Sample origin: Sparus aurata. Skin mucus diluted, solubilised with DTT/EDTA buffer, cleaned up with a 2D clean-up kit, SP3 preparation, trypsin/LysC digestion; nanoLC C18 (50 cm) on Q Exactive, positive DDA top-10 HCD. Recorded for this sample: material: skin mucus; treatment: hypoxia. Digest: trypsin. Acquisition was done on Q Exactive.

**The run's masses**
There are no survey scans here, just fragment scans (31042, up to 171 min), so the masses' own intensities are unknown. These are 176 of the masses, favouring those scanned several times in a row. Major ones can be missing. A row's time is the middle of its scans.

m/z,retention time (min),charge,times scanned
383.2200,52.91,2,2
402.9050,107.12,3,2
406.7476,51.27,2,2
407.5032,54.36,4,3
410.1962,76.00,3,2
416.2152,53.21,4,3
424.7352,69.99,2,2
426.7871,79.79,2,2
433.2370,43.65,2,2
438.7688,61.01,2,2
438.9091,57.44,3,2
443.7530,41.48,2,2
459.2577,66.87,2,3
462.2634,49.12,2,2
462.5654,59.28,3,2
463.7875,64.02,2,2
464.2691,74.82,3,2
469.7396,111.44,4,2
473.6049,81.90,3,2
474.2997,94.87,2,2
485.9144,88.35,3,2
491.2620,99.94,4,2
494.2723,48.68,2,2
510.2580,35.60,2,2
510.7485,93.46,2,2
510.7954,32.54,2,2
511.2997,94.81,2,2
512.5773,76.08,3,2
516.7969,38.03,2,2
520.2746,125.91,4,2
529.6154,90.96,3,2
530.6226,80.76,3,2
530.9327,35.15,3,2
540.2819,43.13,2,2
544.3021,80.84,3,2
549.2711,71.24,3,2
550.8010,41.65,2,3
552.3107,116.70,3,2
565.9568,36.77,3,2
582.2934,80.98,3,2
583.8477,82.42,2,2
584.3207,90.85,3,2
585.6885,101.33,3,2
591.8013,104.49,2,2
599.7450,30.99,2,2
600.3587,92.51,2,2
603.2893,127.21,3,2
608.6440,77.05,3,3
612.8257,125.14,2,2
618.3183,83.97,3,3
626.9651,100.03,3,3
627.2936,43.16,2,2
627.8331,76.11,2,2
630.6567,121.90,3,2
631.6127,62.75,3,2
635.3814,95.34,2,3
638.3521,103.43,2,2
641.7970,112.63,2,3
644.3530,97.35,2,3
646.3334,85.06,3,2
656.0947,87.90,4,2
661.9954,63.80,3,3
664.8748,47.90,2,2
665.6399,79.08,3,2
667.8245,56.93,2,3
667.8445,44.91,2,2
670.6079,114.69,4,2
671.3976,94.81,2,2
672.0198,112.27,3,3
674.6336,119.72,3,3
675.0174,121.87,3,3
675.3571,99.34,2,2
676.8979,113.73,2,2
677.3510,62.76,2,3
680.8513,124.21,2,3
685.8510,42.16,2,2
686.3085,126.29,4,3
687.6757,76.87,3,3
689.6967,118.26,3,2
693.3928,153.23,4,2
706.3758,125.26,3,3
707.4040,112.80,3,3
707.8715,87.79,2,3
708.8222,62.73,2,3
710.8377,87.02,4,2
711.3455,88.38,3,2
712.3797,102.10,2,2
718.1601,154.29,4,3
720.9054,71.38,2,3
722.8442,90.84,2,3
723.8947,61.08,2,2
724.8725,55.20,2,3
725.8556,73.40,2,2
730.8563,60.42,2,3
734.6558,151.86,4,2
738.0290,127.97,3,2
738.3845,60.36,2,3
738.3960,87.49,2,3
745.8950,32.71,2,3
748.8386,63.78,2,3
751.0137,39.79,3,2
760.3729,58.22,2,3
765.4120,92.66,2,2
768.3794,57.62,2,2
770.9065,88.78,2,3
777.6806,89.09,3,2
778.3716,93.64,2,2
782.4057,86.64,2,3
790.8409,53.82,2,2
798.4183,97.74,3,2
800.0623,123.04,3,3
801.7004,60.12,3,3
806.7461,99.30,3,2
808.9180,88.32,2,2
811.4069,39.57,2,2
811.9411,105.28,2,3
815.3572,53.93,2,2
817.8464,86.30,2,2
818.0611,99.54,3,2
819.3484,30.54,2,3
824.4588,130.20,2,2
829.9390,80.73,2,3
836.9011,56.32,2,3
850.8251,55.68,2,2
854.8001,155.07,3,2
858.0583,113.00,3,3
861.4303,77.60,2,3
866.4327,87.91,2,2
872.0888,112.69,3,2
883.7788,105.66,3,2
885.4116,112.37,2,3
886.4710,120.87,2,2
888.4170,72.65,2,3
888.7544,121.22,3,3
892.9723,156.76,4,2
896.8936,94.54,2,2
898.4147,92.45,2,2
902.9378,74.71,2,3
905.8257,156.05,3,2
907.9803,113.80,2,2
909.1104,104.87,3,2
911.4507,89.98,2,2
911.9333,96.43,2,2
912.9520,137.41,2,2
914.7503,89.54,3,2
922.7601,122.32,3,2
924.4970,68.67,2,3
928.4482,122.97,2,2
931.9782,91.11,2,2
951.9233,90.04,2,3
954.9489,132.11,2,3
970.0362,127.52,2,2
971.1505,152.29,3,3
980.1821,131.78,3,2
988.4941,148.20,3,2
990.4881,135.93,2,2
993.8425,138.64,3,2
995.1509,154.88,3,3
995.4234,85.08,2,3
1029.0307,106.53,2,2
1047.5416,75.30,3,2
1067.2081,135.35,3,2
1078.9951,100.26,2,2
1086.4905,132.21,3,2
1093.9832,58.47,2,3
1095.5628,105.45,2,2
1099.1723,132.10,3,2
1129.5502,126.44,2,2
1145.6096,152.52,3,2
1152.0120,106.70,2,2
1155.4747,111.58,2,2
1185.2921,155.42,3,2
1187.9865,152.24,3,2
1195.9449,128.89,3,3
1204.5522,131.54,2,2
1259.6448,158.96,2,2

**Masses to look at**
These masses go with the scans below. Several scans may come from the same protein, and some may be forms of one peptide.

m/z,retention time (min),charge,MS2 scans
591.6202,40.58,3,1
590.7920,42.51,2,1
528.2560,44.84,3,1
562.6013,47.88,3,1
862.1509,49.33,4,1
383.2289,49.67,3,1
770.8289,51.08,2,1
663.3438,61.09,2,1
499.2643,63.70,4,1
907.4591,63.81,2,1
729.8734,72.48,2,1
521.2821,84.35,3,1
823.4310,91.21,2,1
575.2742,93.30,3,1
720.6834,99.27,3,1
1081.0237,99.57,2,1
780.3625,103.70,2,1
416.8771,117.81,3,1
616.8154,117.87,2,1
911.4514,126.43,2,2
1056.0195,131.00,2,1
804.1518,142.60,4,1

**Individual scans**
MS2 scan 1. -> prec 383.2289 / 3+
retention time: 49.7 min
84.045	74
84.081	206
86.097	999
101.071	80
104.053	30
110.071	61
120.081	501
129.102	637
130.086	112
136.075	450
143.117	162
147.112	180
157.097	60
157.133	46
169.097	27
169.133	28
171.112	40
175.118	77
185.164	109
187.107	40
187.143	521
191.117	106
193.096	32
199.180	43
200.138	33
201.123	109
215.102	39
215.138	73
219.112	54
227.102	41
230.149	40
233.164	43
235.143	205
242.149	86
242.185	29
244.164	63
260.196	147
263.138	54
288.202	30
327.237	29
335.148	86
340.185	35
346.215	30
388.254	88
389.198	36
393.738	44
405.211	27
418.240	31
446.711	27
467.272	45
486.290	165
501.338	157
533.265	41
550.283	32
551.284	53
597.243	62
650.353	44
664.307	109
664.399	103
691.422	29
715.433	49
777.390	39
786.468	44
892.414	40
Fragment matches: 147.11 y1 +K; 260.20 y2 +L; 486.29 y4 +PE; 715.43 y6 +TK; 786.47 y7 +A; 393.74 y7++; 467.27 y8++ +F; 215.14 b2 +TL; 129.10 y1-H2O; 130.09 y1-NH3; 242.19 y2-H2O; 187.14 a2; 191.12 internal FA-CO; 219.11 internal FA; 227.10 internal PE; 230.15 internal TK; 340.19 internal PEL; 84.05 immonium E-H2O; 84.08 immonium K-NH3; 86.10 immonium L/I; 120.08 immonium F
Best candidate: TLFATKPELK (confidence 99%)

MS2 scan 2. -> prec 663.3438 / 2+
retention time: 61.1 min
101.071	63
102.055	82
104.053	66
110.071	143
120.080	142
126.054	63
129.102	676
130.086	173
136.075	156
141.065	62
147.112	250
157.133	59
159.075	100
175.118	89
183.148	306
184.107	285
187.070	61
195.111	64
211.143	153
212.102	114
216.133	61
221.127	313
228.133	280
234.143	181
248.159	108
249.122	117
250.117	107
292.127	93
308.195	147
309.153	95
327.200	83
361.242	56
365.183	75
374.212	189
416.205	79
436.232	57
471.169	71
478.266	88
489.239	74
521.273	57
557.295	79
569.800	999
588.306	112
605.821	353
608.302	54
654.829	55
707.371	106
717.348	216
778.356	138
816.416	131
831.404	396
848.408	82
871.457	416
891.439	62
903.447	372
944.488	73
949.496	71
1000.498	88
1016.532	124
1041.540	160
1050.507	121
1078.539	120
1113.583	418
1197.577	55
Fragment matches: 147.11 y1 +K; 234.14 y2 +S; 365.18 y3 +M; 478.27 y4 +I; 1050.51 y9; 1197.58 y10 +F; 848.41 b7; 129.10 y1-H2O; 130.09 y1-NH3; 216.13 y2-H2O; 654.83 precursor-NH3++; 102.06 immonium E; 104.05 immonium M; 120.08 immonium F
Best candidate: KFTENIDIMSK (confidence 99%)

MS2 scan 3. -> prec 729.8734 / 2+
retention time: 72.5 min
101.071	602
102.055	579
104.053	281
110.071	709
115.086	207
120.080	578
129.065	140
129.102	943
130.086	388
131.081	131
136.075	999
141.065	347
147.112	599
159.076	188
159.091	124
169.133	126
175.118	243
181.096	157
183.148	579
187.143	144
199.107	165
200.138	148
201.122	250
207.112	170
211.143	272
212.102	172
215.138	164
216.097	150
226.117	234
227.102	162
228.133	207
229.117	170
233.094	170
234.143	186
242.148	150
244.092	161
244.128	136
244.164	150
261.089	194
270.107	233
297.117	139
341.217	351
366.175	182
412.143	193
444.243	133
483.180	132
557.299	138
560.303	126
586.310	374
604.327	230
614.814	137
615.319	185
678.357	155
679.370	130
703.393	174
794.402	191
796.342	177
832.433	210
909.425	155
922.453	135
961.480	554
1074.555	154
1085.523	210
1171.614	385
Fragment matches: 147.11 y1 +K; 604.33 y5; 703.39 y6 +V; 832.43 y7 +E; 961.48 y8 +E; 1074.56 y9 +I; 1171.61 y10 +P; 586.31 y10++; 159.08 b2 +GT; 129.10 y1-H2O; 130.09 y1-NH3; 141.07 b2-H2O; 270.11 b3-H2O; 131.08 a2; 101.07 immonium Q; 102.06 immonium E
Best candidate: GTEPIEEVTEQVK (confidence 99%)

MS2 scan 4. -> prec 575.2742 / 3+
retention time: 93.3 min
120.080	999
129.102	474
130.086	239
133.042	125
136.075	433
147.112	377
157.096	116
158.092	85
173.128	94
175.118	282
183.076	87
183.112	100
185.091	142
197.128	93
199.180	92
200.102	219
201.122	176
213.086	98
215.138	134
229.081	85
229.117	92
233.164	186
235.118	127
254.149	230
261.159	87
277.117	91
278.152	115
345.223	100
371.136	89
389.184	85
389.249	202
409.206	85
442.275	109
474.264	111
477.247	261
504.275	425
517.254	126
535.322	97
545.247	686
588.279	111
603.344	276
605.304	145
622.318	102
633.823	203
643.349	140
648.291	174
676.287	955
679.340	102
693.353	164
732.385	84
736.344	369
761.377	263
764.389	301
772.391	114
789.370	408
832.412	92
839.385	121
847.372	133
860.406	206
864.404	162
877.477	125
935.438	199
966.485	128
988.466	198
Fragment matches: 147.11 y1 +K; 278.15 y2 +M; 477.25 y4 +AQ; 605.30 y5 +Q; 736.34 y6 +M; 864.40 y7 +Q; 935.44 y8 +A; 545.25 b4; 676.29 b5 +M; 789.37 b6 +I; 860.41 b7 +A; 988.47 b8 +Q; 129.10 y1-H2O; 130.09 y1-NH3; 389.18 y3-NH3; 588.28 y5-NH3; 847.37 y7-NH3; 517.25 a4; 648.29 a5; 761.38 a6; 832.41 a7
Best candidate: RMQEMIAQMQAQMK (confidence 99%)

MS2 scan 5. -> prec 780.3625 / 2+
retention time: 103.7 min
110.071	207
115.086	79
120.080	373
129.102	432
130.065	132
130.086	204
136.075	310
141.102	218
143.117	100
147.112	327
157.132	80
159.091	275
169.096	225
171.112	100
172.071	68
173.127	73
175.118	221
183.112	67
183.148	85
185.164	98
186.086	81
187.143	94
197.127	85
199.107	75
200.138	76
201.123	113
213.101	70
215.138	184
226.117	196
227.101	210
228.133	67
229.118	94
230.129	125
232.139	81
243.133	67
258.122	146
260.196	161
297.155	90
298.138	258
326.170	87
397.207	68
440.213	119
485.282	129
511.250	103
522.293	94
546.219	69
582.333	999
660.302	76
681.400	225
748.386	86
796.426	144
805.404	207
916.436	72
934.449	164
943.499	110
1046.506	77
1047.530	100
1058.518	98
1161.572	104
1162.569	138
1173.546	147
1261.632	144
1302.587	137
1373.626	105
Fragment matches: 175.12 y1 +R; 232.14 y2 +G; 485.28 y5 +PGV; 582.33 y6 +P; 681.40 y7 +V; 796.43 y8 +D; 943.50 y9 +F; 1058.52 y10 +D; 1173.55 y11 +D; 1302.59 y12 +E; 1373.63 y13 +A; 258.12 b2 +WA; 230.13 a2; 120.08 immonium F; 159.09 immonium W
Best candidate: WAEDDFDVPPGVGR (confidence 99%)

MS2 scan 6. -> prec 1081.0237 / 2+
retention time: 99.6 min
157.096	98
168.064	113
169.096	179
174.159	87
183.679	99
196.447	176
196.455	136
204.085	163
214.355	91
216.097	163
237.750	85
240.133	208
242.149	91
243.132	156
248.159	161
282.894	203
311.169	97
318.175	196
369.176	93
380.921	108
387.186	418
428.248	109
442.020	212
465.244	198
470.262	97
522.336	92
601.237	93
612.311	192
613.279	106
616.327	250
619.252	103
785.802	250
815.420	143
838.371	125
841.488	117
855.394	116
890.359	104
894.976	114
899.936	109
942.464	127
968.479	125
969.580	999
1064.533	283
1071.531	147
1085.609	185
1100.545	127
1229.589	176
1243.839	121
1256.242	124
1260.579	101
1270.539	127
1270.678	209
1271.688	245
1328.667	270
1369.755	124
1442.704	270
Fragment matches: 248.16 y2 +TK; 969.58 y8; 1270.68 y10 +WD; 1369.76 y11 +V; 387.19 b4; 890.36 b8; 240.13 b3-H2O; 369.18 b4-H2O; 1271.69 y10 M+1
Best candidate: SGLEEDC[Carbamidomethyl]VWDPNRIQITK via the M+1 peak (confidence 85%)

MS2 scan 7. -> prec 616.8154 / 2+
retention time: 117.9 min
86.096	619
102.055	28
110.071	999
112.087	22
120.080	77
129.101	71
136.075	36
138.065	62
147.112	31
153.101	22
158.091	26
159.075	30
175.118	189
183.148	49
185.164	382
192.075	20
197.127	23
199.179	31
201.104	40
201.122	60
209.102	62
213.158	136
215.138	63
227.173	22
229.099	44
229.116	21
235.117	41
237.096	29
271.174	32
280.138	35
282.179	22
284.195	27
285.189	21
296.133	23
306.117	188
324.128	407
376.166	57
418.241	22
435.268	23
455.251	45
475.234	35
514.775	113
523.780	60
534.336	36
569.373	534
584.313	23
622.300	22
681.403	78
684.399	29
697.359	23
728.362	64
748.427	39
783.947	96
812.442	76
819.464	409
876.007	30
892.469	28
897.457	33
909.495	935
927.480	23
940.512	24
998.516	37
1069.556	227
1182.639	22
Fragment matches: 175.12 y1 +R; 435.27 y3 +FL; 534.34 y4 +V; 681.40 y5 +F; 812.44 y6 +M; 909.50 y7 +P; 455.25 y7++; 523.78 y8++ +H; 324.13 b3 +DAH; 158.09 y1-NH3; 271.17 y2-NH3; 418.24 y3-NH3; 892.47 y7-NH3; 306.12 b3-H2O; 159.08 a2; 296.13 a3; 201.10 internal PM-CO; 209.10 internal AH; 229.10 internal PM; 235.12 internal HP; 376.17 internal PMF; 475.23 internal PMFV; 622.30 internal PMFVF; 86.10 immonium L/I; 110.07 immonium H; 112.09 immonium R-NH3; 120.08 immonium F
Best candidate: DAHPMFVFLR (confidence 99%)
Further peaks fit a co-eluting peptide: VIAATNRVDILDPALLR [z=3] - 213.16 b2; 284.20 b3; 569.37 y5; 684.40 y6; 940.51 b9

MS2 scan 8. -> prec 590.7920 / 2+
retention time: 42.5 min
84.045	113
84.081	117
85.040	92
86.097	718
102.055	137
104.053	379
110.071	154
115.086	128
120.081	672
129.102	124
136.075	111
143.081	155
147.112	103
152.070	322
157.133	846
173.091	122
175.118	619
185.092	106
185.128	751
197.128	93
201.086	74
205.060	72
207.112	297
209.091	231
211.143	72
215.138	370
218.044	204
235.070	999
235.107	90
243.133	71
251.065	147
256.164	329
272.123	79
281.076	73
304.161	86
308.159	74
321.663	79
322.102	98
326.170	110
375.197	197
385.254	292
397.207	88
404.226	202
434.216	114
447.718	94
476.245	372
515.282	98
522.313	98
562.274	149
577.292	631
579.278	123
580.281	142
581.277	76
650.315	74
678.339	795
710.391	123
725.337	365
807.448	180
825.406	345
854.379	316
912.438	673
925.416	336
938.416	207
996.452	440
Fragment matches: 175.12 y1 +R; 434.22 y3 +QM; 562.27 y4 +Q; 725.34 y5 +Y; 854.38 y6 +E; 925.42 y7 +A; 996.45 y8 +A; 185.13 b2 +AL; 256.16 b3 +A; 157.13 a2; 272.12 internal AAE; 84.05 immonium E-H2O; 86.10 immonium L/I; 102.06 immonium E; 104.05 immonium M; 136.08 immonium Y
Best candidate: ALAAEYQQMR (confidence 99%)

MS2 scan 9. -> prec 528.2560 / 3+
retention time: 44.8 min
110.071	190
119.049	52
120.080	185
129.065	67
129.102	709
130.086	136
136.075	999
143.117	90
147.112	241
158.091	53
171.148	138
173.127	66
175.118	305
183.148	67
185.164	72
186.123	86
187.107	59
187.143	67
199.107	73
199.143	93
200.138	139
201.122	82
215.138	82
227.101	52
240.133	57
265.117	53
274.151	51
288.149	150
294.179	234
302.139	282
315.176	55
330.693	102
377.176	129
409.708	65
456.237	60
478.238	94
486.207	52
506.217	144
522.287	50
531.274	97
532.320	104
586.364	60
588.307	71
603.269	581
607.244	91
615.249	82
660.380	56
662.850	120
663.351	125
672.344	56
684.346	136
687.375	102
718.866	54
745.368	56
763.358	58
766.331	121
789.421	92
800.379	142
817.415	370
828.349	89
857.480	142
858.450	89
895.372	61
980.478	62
Fragment matches: 175.12 y1 +R; 377.18 y3 +SD; 506.22 y4 +E; 603.27 y5 +P; 302.14 y5++; 766.33 y6 +Y; 895.37 y7 +E; 315.18 b3 +ASR; 158.09 b3++; 478.24 b4 +Y; 288.15 b5++ +P; 817.42 b7 +IE; 980.48 b8 +Y; 789.42 a7; 199.11 internal PE-CO; 227.10 internal PE; 136.08 immonium Y
Best candidate: ASRYPIEYPESDR (confidence 99%)

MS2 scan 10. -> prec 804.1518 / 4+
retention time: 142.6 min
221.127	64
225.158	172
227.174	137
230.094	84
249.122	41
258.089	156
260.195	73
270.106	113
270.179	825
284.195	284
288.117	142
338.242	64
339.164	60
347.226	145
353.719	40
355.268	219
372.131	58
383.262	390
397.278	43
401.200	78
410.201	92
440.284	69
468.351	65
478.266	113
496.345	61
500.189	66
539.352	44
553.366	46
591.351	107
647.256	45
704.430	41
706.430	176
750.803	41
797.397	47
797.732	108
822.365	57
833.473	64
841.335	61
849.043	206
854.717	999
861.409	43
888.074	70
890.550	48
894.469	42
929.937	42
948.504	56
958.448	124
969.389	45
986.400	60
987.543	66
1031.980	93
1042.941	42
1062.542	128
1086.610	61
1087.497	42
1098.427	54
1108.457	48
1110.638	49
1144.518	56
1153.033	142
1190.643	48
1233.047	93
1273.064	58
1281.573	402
Fragment matches: 260.20 y2 +LK; 347.23 y3 +S; 478.27 y4 +M; 591.35 y5 +L; 704.43 y6 +I; 833.47 y7 +E; 948.50 y8 +D; 1062.54 y9 +N; 1190.64 y10 +K; 861.41 y14++; 929.94 y15++ +H; 958.45 y16++ +G; 1031.98 y17++ +F; 1153.03 y19++ +NQ; 1233.05 y20++ +C[Carbamidomethyl]; 822.37 y20+++; 1281.57 y21++ +P; 854.72 y21+++; 270.18 b3 +GLV; 383.26 b4 +I; 496.35 b5 +L; 553.37 b6 +G; 1087.50 y18-NH3++; 1144.52 y19-NH3++; 1273.06 y21-NH3++; 355.27 a4; 468.35 a5; 227.17 internal IL; 230.09 internal PC[Carbamidomethyl]-CO; 258.09 internal PC[Carbamidomethyl]; 284.20 internal ILG; 372.13 internal PC[Carbamidomethyl]N; 500.19 internal PC[Carbamidomethyl]NQ; 647.26 internal PC[Carbamidomethyl]NQF
Best candidate: GLVILGVPC[Carbamidomethyl]NQFGHQENC[Carbamidomethyl]KNDEILMSLK (confidence 99%)

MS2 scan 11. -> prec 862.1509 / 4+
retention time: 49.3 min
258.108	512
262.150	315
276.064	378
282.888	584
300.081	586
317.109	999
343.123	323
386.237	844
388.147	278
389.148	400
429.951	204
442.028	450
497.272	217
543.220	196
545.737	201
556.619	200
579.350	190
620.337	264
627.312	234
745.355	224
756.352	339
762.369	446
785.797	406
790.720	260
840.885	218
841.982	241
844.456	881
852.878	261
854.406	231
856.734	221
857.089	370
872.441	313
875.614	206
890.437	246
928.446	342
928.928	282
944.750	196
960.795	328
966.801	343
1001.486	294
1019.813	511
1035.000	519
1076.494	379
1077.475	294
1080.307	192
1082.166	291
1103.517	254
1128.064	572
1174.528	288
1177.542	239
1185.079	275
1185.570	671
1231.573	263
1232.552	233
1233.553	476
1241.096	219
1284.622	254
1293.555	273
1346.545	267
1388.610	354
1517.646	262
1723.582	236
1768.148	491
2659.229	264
Fragment matches: nothing assigned
Best candidate: not identified

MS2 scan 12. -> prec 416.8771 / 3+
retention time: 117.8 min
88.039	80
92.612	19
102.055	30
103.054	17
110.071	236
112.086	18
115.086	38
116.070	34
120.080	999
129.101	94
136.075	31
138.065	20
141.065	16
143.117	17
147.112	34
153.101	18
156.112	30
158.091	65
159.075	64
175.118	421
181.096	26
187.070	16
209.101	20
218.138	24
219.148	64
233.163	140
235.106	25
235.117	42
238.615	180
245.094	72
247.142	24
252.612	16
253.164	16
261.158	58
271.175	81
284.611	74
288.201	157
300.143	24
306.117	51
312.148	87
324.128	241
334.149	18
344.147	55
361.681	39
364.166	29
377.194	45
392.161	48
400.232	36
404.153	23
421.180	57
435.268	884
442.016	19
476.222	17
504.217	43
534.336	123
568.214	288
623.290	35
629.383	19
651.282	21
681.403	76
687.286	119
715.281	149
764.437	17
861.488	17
Relative to scan 7, this peptide measures about 15.99 Da heavier. Recurring here: that scan's b3, y1, y3, y4 and y5.
Fragment matches: 175.12 y1 +R; 288.20 y2 +L; 435.27 y3 +F; 218.14 y3++; 534.34 y4 +V; 681.40 y5 +F; 187.07 b2 +DA; 324.13 b3 +H; 421.18 b4 +P; 568.21 b5 +M[Oxidation]; 284.61 b5++; 715.28 b6 +F; 158.09 y1-NH3; 271.18 y2-NH3; 764.44 y6-CH4SO; 861.49 y7-CH4SO; 306.12 b3-H2O; 504.22 b5-CH4SO; 651.28 b6-CH4SO; 88.04 a1; 159.08 a2; 687.29 a6; 209.10 internal AH; 219.15 internal FV-CO; 233.16 internal FL-CO; 235.12 internal HP; 245.09 internal PM[Oxidation]; 247.14 internal FV; 261.16 internal FL; 392.16 internal PM[Oxidation]F; 110.07 immonium H; 112.09 immonium R-NH3; 120.08 immonium F
Best candidate: DAHPM[Oxidation]FVFLR (confidence 99%)

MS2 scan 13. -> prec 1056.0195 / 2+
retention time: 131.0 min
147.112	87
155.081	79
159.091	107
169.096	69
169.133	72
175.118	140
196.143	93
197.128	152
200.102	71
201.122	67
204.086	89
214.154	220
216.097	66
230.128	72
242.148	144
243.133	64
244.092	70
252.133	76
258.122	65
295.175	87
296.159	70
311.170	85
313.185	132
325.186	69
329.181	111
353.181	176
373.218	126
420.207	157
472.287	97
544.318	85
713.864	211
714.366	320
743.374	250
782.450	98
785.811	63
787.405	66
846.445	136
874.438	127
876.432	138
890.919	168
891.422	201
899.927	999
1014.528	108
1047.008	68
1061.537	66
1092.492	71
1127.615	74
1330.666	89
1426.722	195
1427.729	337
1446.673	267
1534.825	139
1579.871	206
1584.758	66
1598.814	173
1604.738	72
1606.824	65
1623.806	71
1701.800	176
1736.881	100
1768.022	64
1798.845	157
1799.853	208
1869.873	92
Fragment matches: 147.11 y1 +K; 420.21 y4 +SGE; 876.43 y8; 1446.67 y12; 1604.74 y14 +GT; 1701.80 y15 +P; 1798.85 y16 +P; 899.93 y16++; 1869.87 y17 +A; 242.15 b2 +QI; 313.19 b3 +A; 890.92 y16-H2O++; 295.18 b3-H2O; 296.16 b3-NH3; 214.15 a2; 1047.01 precursor-H2O++; 252.13 internal PPG; 353.18 internal PPGT; 891.42 y16-H2O++ M+1; 1799.85 y16 M+1
Best candidate: QIAPPGTPYFYVELDSGEK (confidence 90%)

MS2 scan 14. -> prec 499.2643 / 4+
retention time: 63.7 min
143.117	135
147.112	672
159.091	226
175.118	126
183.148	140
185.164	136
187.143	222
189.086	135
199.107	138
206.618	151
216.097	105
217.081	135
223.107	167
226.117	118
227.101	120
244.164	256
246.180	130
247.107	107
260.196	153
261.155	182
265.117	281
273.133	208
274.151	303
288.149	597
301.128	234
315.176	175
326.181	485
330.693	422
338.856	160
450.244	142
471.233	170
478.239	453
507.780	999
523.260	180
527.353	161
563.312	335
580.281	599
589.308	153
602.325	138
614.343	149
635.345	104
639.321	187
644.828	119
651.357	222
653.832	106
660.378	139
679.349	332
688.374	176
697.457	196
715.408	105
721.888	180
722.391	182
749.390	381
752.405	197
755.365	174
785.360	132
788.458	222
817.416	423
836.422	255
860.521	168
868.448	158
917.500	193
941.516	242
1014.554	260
Compared with scan 9, the neutral mass is about 411.28 Da heavier. Shared peaks include that scan's b3, b4, b5++ and b7. Shifted by that mass, divided by the ion's charge: that scan's y3 to 788.46 (y7 here), y4 to 917.50 (y8 here), y5 to 1014.55 (y9 here), y5++ to 507.78 (y9++ here).
Fragment matches: 147.11 y1 +K; 260.20 y2 +L; 788.46 y7; 917.50 y8 +E; 1014.55 y9 +P; 507.78 y9++; 338.86 y9+++; 589.31 y10++ +Y; 653.83 y11++ +E; 315.18 b3 +ASR; 478.24 b4 +Y; 288.15 b5++ +P; 688.37 b6 +I; 817.42 b7 +E; 450.24 y8-H2O++; 644.83 y11-H2O++; 660.38 a6
Best candidate: ASRYPIEYPESDRAVLK (confidence 99%)

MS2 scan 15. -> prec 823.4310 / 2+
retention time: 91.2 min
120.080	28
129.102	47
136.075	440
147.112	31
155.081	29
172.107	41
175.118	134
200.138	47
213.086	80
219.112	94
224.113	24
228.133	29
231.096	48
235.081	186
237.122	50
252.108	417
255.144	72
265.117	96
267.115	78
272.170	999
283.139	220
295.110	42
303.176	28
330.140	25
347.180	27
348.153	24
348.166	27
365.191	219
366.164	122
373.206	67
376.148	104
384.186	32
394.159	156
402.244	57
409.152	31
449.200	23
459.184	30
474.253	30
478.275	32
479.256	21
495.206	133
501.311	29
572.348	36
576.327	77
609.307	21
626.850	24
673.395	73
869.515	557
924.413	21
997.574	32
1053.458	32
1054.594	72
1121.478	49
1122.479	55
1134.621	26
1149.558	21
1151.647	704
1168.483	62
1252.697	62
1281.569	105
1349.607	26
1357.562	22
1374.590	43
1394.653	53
Fragment matches: 175.12 y1 +R; 303.18 y2 +Q; 402.24 y3 +V; 501.31 y4 +V; 572.35 y5 +A; 673.40 y6 +T; 869.52 y8 +PV; 997.57 y9 +Q; 1054.59 y10 +G; 1151.65 y11 +P; 576.33 y11++; 1252.70 y12 +T; 626.85 y12++; 231.10 b2 +[Acetyl]-ST; 394.16 b3 +Y; 495.21 b4 +T; 1134.62 y11-NH3; 213.09 b2-H2O; 376.15 b3-H2O; 366.16 a3; 155.08 internal PG; 200.14 internal VQ-CO; 228.13 internal VQ; 237.12 internal TY-CO; 265.12 internal TY; 283.14 internal PGQ; 384.19 internal TPGQ; 479.26 internal PGQPV; 136.08 immonium Y
Best candidate: [Acetyl]-STYTPGQPVTAVVQR (confidence 99%)

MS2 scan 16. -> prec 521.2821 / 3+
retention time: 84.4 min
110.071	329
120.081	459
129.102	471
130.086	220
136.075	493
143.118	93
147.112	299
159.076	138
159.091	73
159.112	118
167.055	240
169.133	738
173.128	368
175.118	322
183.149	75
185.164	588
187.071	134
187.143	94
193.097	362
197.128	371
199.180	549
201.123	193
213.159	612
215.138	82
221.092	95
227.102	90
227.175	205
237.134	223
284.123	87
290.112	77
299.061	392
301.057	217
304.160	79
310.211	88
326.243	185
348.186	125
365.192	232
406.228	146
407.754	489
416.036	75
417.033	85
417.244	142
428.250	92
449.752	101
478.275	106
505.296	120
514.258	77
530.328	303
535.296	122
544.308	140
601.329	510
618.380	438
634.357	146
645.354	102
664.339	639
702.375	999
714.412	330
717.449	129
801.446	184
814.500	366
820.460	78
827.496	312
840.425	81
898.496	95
Fragment matches: 175.12 y1 +R; 304.16 y2 +E; 417.24 y3 +L; 530.33 y4 +L; 645.35 y5 +D; 702.38 y6 +G; 801.45 y7 +V; 898.50 y8 +P; 449.75 y8++; 237.13 b2 +VH; 365.19 b3 +Q; 478.28 b4 +L; 535.30 b5 +G; 664.34 b6 +E; 284.12 internal GEP; 110.07 immonium H
Best candidate: VHQLGEPVGDLLER (confidence 99%)
Further peaks fit a co-eluting peptide: VLLLGPVGSGK [z=2] - 147.11 y1; 213.16 b2; 326.24 b3; 348.19 y4; 544.31 y6; 601.33 y7; 714.41 y8; 827.50 y9

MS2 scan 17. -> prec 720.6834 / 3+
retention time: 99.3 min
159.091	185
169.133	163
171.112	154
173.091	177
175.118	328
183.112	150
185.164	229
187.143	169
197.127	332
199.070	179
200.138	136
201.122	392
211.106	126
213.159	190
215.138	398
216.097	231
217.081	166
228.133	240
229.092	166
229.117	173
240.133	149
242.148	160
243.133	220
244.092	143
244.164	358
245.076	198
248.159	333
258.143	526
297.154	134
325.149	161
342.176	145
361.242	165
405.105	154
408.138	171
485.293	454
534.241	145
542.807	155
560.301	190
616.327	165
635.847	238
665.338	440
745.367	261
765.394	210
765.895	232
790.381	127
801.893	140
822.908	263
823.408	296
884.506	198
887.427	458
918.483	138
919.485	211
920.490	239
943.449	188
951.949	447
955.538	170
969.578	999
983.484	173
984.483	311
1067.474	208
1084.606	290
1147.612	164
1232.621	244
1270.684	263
Fragment matches: 248.16 y2 +TK; 361.24 y3 +I; 969.58 y8; 485.29 y8++; 1084.61 y9 +D; 542.81 y9++; 1270.68 y10 +W; 635.85 y10++; 765.39 y12++ +C[Carbamidomethyl]V; 822.91 y13++ +D; 887.43 y14++ +E; 951.95 y15++ +E; 258.14 b3 +SGL; 240.13 b3-H2O; 405.11 internal EDC[Carbamidomethyl]; 159.09 immonium W; 765.90 y12++ M+1; 823.41 y13++ M+1
Best candidate: SGLEEDC[Carbamidomethyl]VWDPNRIQITK (confidence 99%)

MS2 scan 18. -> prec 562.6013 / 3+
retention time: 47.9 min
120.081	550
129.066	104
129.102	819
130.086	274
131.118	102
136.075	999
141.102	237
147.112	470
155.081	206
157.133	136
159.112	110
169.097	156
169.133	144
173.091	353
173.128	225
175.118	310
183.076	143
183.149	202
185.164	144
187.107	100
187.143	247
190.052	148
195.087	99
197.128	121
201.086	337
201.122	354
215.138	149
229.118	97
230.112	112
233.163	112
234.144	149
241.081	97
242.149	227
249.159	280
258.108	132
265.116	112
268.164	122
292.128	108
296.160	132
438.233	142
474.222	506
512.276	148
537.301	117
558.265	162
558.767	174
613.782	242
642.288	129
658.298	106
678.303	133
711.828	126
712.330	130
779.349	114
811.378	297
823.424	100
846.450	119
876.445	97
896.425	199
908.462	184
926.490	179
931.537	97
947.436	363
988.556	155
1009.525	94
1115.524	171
Fragment matches: 147.11 y1 +K; 234.14 y2 +S; 642.29 y5 +C[Carbamidomethyl]FT; 779.35 y6 +H; 947.44 y8 +PA; 474.22 y8++; 1115.52 y10 +PA; 558.27 y10++; 201.09 b2 +EA; 129.10 y1-H2O; 130.09 y1-NH3; 613.78 y11-H2O++; 678.30 y12-NH3++; 183.08 b2-H2O; 296.16 b3-H2O; 173.09 a2; 120.08 immonium F; 558.77 y10++ M+1
Best candidate: EALQEPAPAHC[Carbamidomethyl]FTSK (confidence 99%)

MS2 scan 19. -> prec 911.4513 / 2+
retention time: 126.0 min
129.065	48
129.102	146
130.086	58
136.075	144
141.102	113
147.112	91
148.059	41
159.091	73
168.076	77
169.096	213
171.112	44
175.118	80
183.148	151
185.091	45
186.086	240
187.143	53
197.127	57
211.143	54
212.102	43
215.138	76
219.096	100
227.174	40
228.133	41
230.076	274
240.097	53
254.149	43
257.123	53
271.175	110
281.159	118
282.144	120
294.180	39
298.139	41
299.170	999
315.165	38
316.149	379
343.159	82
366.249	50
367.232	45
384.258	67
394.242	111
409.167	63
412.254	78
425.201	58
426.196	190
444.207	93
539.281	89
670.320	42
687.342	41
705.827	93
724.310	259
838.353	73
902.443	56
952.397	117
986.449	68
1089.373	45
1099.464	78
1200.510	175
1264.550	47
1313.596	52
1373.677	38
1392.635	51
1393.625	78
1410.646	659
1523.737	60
Fragment matches: 147.11 y1 +K; 425.20 y3 +YD; 724.31 y6 +PSD; 838.35 y7 +N; 952.40 y8 +N; 1099.46 y9 +F; 1200.51 y10 +T; 1313.60 y11 +L; 1410.65 y12 +P; 705.83 y12++; 1523.74 y13 +L; 186.09 b2 +QG; 299.17 b3 +L; 412.25 b4 +L; 129.10 y1-H2O; 130.09 y1-NH3; 1392.64 y12-H2O; 1393.63 y12-NH3; 168.08 b2-H2O; 281.16 b3-H2O; 282.14 b3-NH3; 394.24 b4-H2O; 271.18 a3; 384.26 a4; 902.44 precursor-H2O++; 171.11 internal GL; 183.15 internal LP-CO; 185.09 internal PS; 187.14 internal LT-CO; 197.13 internal LT-H2O; 211.14 internal LP; 212.10 internal NP; 215.14 internal LT; 227.17 internal LL; 687.34 internal PLTFNN; 136.08 immonium Y
Best candidate: QGLLPLTFNNPSDYDK (confidence 99%)

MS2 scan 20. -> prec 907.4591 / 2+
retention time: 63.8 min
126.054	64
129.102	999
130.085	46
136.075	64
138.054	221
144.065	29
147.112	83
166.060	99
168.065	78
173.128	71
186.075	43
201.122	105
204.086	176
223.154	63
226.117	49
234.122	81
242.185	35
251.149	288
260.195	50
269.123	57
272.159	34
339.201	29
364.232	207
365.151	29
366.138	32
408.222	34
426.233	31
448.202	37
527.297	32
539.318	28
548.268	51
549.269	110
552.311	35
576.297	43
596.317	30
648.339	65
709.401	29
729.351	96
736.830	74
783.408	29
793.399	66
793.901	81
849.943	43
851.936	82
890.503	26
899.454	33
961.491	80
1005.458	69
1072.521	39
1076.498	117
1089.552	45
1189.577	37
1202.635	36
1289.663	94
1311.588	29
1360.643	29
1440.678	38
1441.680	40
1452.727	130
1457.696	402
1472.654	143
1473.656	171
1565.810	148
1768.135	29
Fragment matches: 147.11 y1 +K; 260.20 y2 +L; 549.27 y4 +C[Carbamidomethyl]E; 1005.46 y8; 1076.50 y9 +A; 1189.58 y10 +L; 1360.64 y12 +GN; 1457.70 y13 +P; 729.35 y13++; 793.40 y14++ +K; 849.94 y15++ +L; 576.30 b11++; 129.10 y1-H2O; 130.09 y1-NH3; 242.19 y2-H2O; 1440.68 y13-NH3; 339.20 b3-H2O; 890.50 b9-H2O; 201.12 a2; 269.12 internal PGN; 552.31 internal PGNLAV; 793.90 y14++ M+1; 1441.68 y13-NH3 M+1
Best candidate: DLKPGNLAVNENC[Carbamidomethyl]ELK (confidence 99%)

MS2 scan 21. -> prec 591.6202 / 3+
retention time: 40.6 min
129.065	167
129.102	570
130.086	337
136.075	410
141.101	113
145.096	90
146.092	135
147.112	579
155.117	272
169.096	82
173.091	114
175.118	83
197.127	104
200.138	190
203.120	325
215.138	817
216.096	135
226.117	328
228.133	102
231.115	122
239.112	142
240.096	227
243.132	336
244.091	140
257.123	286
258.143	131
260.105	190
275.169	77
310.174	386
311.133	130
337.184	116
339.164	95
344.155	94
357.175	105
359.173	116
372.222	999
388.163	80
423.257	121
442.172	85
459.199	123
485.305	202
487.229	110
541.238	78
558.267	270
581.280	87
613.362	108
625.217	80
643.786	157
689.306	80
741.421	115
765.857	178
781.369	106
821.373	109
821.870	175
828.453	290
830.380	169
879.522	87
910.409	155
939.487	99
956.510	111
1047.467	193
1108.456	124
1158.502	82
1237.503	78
Fragment matches: 147.11 y1 +K; 310.17 y2 +Y; 423.26 y3 +I; 781.37 y6 +NED; 910.41 y7 +E; 1047.47 y8 +H; 765.86 y12++; 830.38 y13++ +E; 243.13 b2 +IE; 357.18 b3 +N; 129.10 y1-H2O; 130.09 y1-NH3; 1158.50 y9-NH3; 643.79 y10-NH3++; 821.37 y13-H2O++; 821.87 y13-NH3++; 339.16 b3-H2O; 215.14 a2; 136.08 immonium Y
Best candidate: IENLQQHENEDIYK (confidence 99%)

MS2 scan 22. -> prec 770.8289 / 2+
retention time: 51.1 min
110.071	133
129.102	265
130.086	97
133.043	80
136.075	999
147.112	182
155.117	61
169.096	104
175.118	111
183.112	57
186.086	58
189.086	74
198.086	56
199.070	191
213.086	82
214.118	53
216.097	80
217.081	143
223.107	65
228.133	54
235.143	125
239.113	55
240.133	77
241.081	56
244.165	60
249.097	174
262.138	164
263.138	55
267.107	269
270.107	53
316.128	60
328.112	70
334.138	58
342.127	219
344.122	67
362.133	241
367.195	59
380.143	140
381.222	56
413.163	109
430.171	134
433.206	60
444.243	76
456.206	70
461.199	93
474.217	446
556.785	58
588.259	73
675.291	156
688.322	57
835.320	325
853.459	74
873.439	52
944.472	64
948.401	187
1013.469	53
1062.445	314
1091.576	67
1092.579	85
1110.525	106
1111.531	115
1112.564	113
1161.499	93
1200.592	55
Fragment matches: 147.11 y1 +K; 262.14 y2 +D; 474.22 y4 +PD; 588.26 y5 +N; 675.29 y6 +S; 835.32 y7 +C[Carbamidomethyl]; 948.40 y8 +L; 1062.45 y9 +N; 217.08 b2 +ES; 380.14 b3 +Y; 129.10 y1-H2O; 130.09 y1-NH3; 456.21 y4-H2O; 199.07 b2-H2O; 362.13 b3-H2O; 461.20 b4-H2O; 688.32 b6-H2O; 189.09 a2; 213.09 internal PD; 214.12 internal VN; 228.13 internal NL; 235.14 internal YV-CO; 263.14 internal YV; 328.11 internal PDD; 133.04 immonium C(cam); 136.08 immonium Y
Best candidate: ESYVNLC[Carbamidomethyl]SNPDDK (confidence 90%)

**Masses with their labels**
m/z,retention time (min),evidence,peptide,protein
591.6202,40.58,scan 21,IENLQQHENEDIYK,KPNA3
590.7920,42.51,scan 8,ALAAEYQQMR,trim25
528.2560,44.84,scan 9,ASRYPIEYPESDR,PARP catalytic domain-containing protein (A0A671XHZ7)
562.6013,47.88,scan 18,EALQEPAPAHC[Carbamidomethyl]FTSK,CWF19L1
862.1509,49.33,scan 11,unassigned,-
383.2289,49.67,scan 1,TLFATKPELK,trim25
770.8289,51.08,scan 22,ESYVNLC[Carbamidomethyl]SNPDDK,CUL5
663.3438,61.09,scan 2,KFTENIDIMSK,trim25
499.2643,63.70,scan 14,ASRYPIEYPESDRAVLK,PARP catalytic domain-containing protein (A0A671XHZ7)
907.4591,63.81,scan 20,DLKPGNLAVNENC[Carbamidomethyl]ELK,mitogen-activated protein kinase (A0A671U8S3)
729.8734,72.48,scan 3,GTEPIEEVTEQVK,FKBP3
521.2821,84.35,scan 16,VHQLGEPVGDLLER,trim25
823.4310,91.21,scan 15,[Acetyl]-STYTPGQPVTAVVQR,TAX1BP3
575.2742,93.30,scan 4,RMQEMIAQMQAQMK,Zgc:63587 (A0A671TJX2)
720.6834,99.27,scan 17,SGLEEDC[Carbamidomethyl]VWDPNRIQITK,a variant or close relative of PARP catalytic domain-containing protein (A0A671XHZ7)
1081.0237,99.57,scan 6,SGLEEDC[Carbamidomethyl]VWDPNRIQITK via the M+1 peak,a variant or close relative of PARP catalytic domain-containing protein (A0A671XHZ7)
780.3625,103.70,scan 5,WAEDDFDVPPGVGR,PARP catalytic domain-containing protein (A0A671XHZ7)
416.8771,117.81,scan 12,DAHPM[Oxidation]FVFLR,GPX1
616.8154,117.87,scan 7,DAHPMFVFLR,GPX1
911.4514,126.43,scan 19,QGLLPLTFNNPSDYDK,ACO2
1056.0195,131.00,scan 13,QIAPPGTPYFYVELDSGEK,CWF19L1
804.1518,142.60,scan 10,GLVILGVPC[Carbamidomethyl]NQFGHQENC[Carbamidomethyl]KNDEILMSLK,GPX1

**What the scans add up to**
- Scans 1, 2, 8 and 16: 4 peptides of RING-type E3 ubiquitin transferase (trim25, A0A671TF56). These scans cover residues 56-65, 138-151, 237-246 and 277-287 of its 612 residues.
- Scans 5, 6, 9, 14 and 17: 4 peptides of PARP catalytic domain-containing protein (A0A671XHZ7) or of its close relatives.
- Scans 7, 10 and 12: 2 peptides of Glutathione peroxidase 1-like (GPX1, A0ACD6B6X8). These scans cover residues 57-84 and 108-117 of its 187 residues.
- Scans 13 and 18: 2 peptides of CWF19-like protein 1 (CWF19L1, A0A671YAG3). These scans cover residues 119-133 and 478-496 of its 558 residues.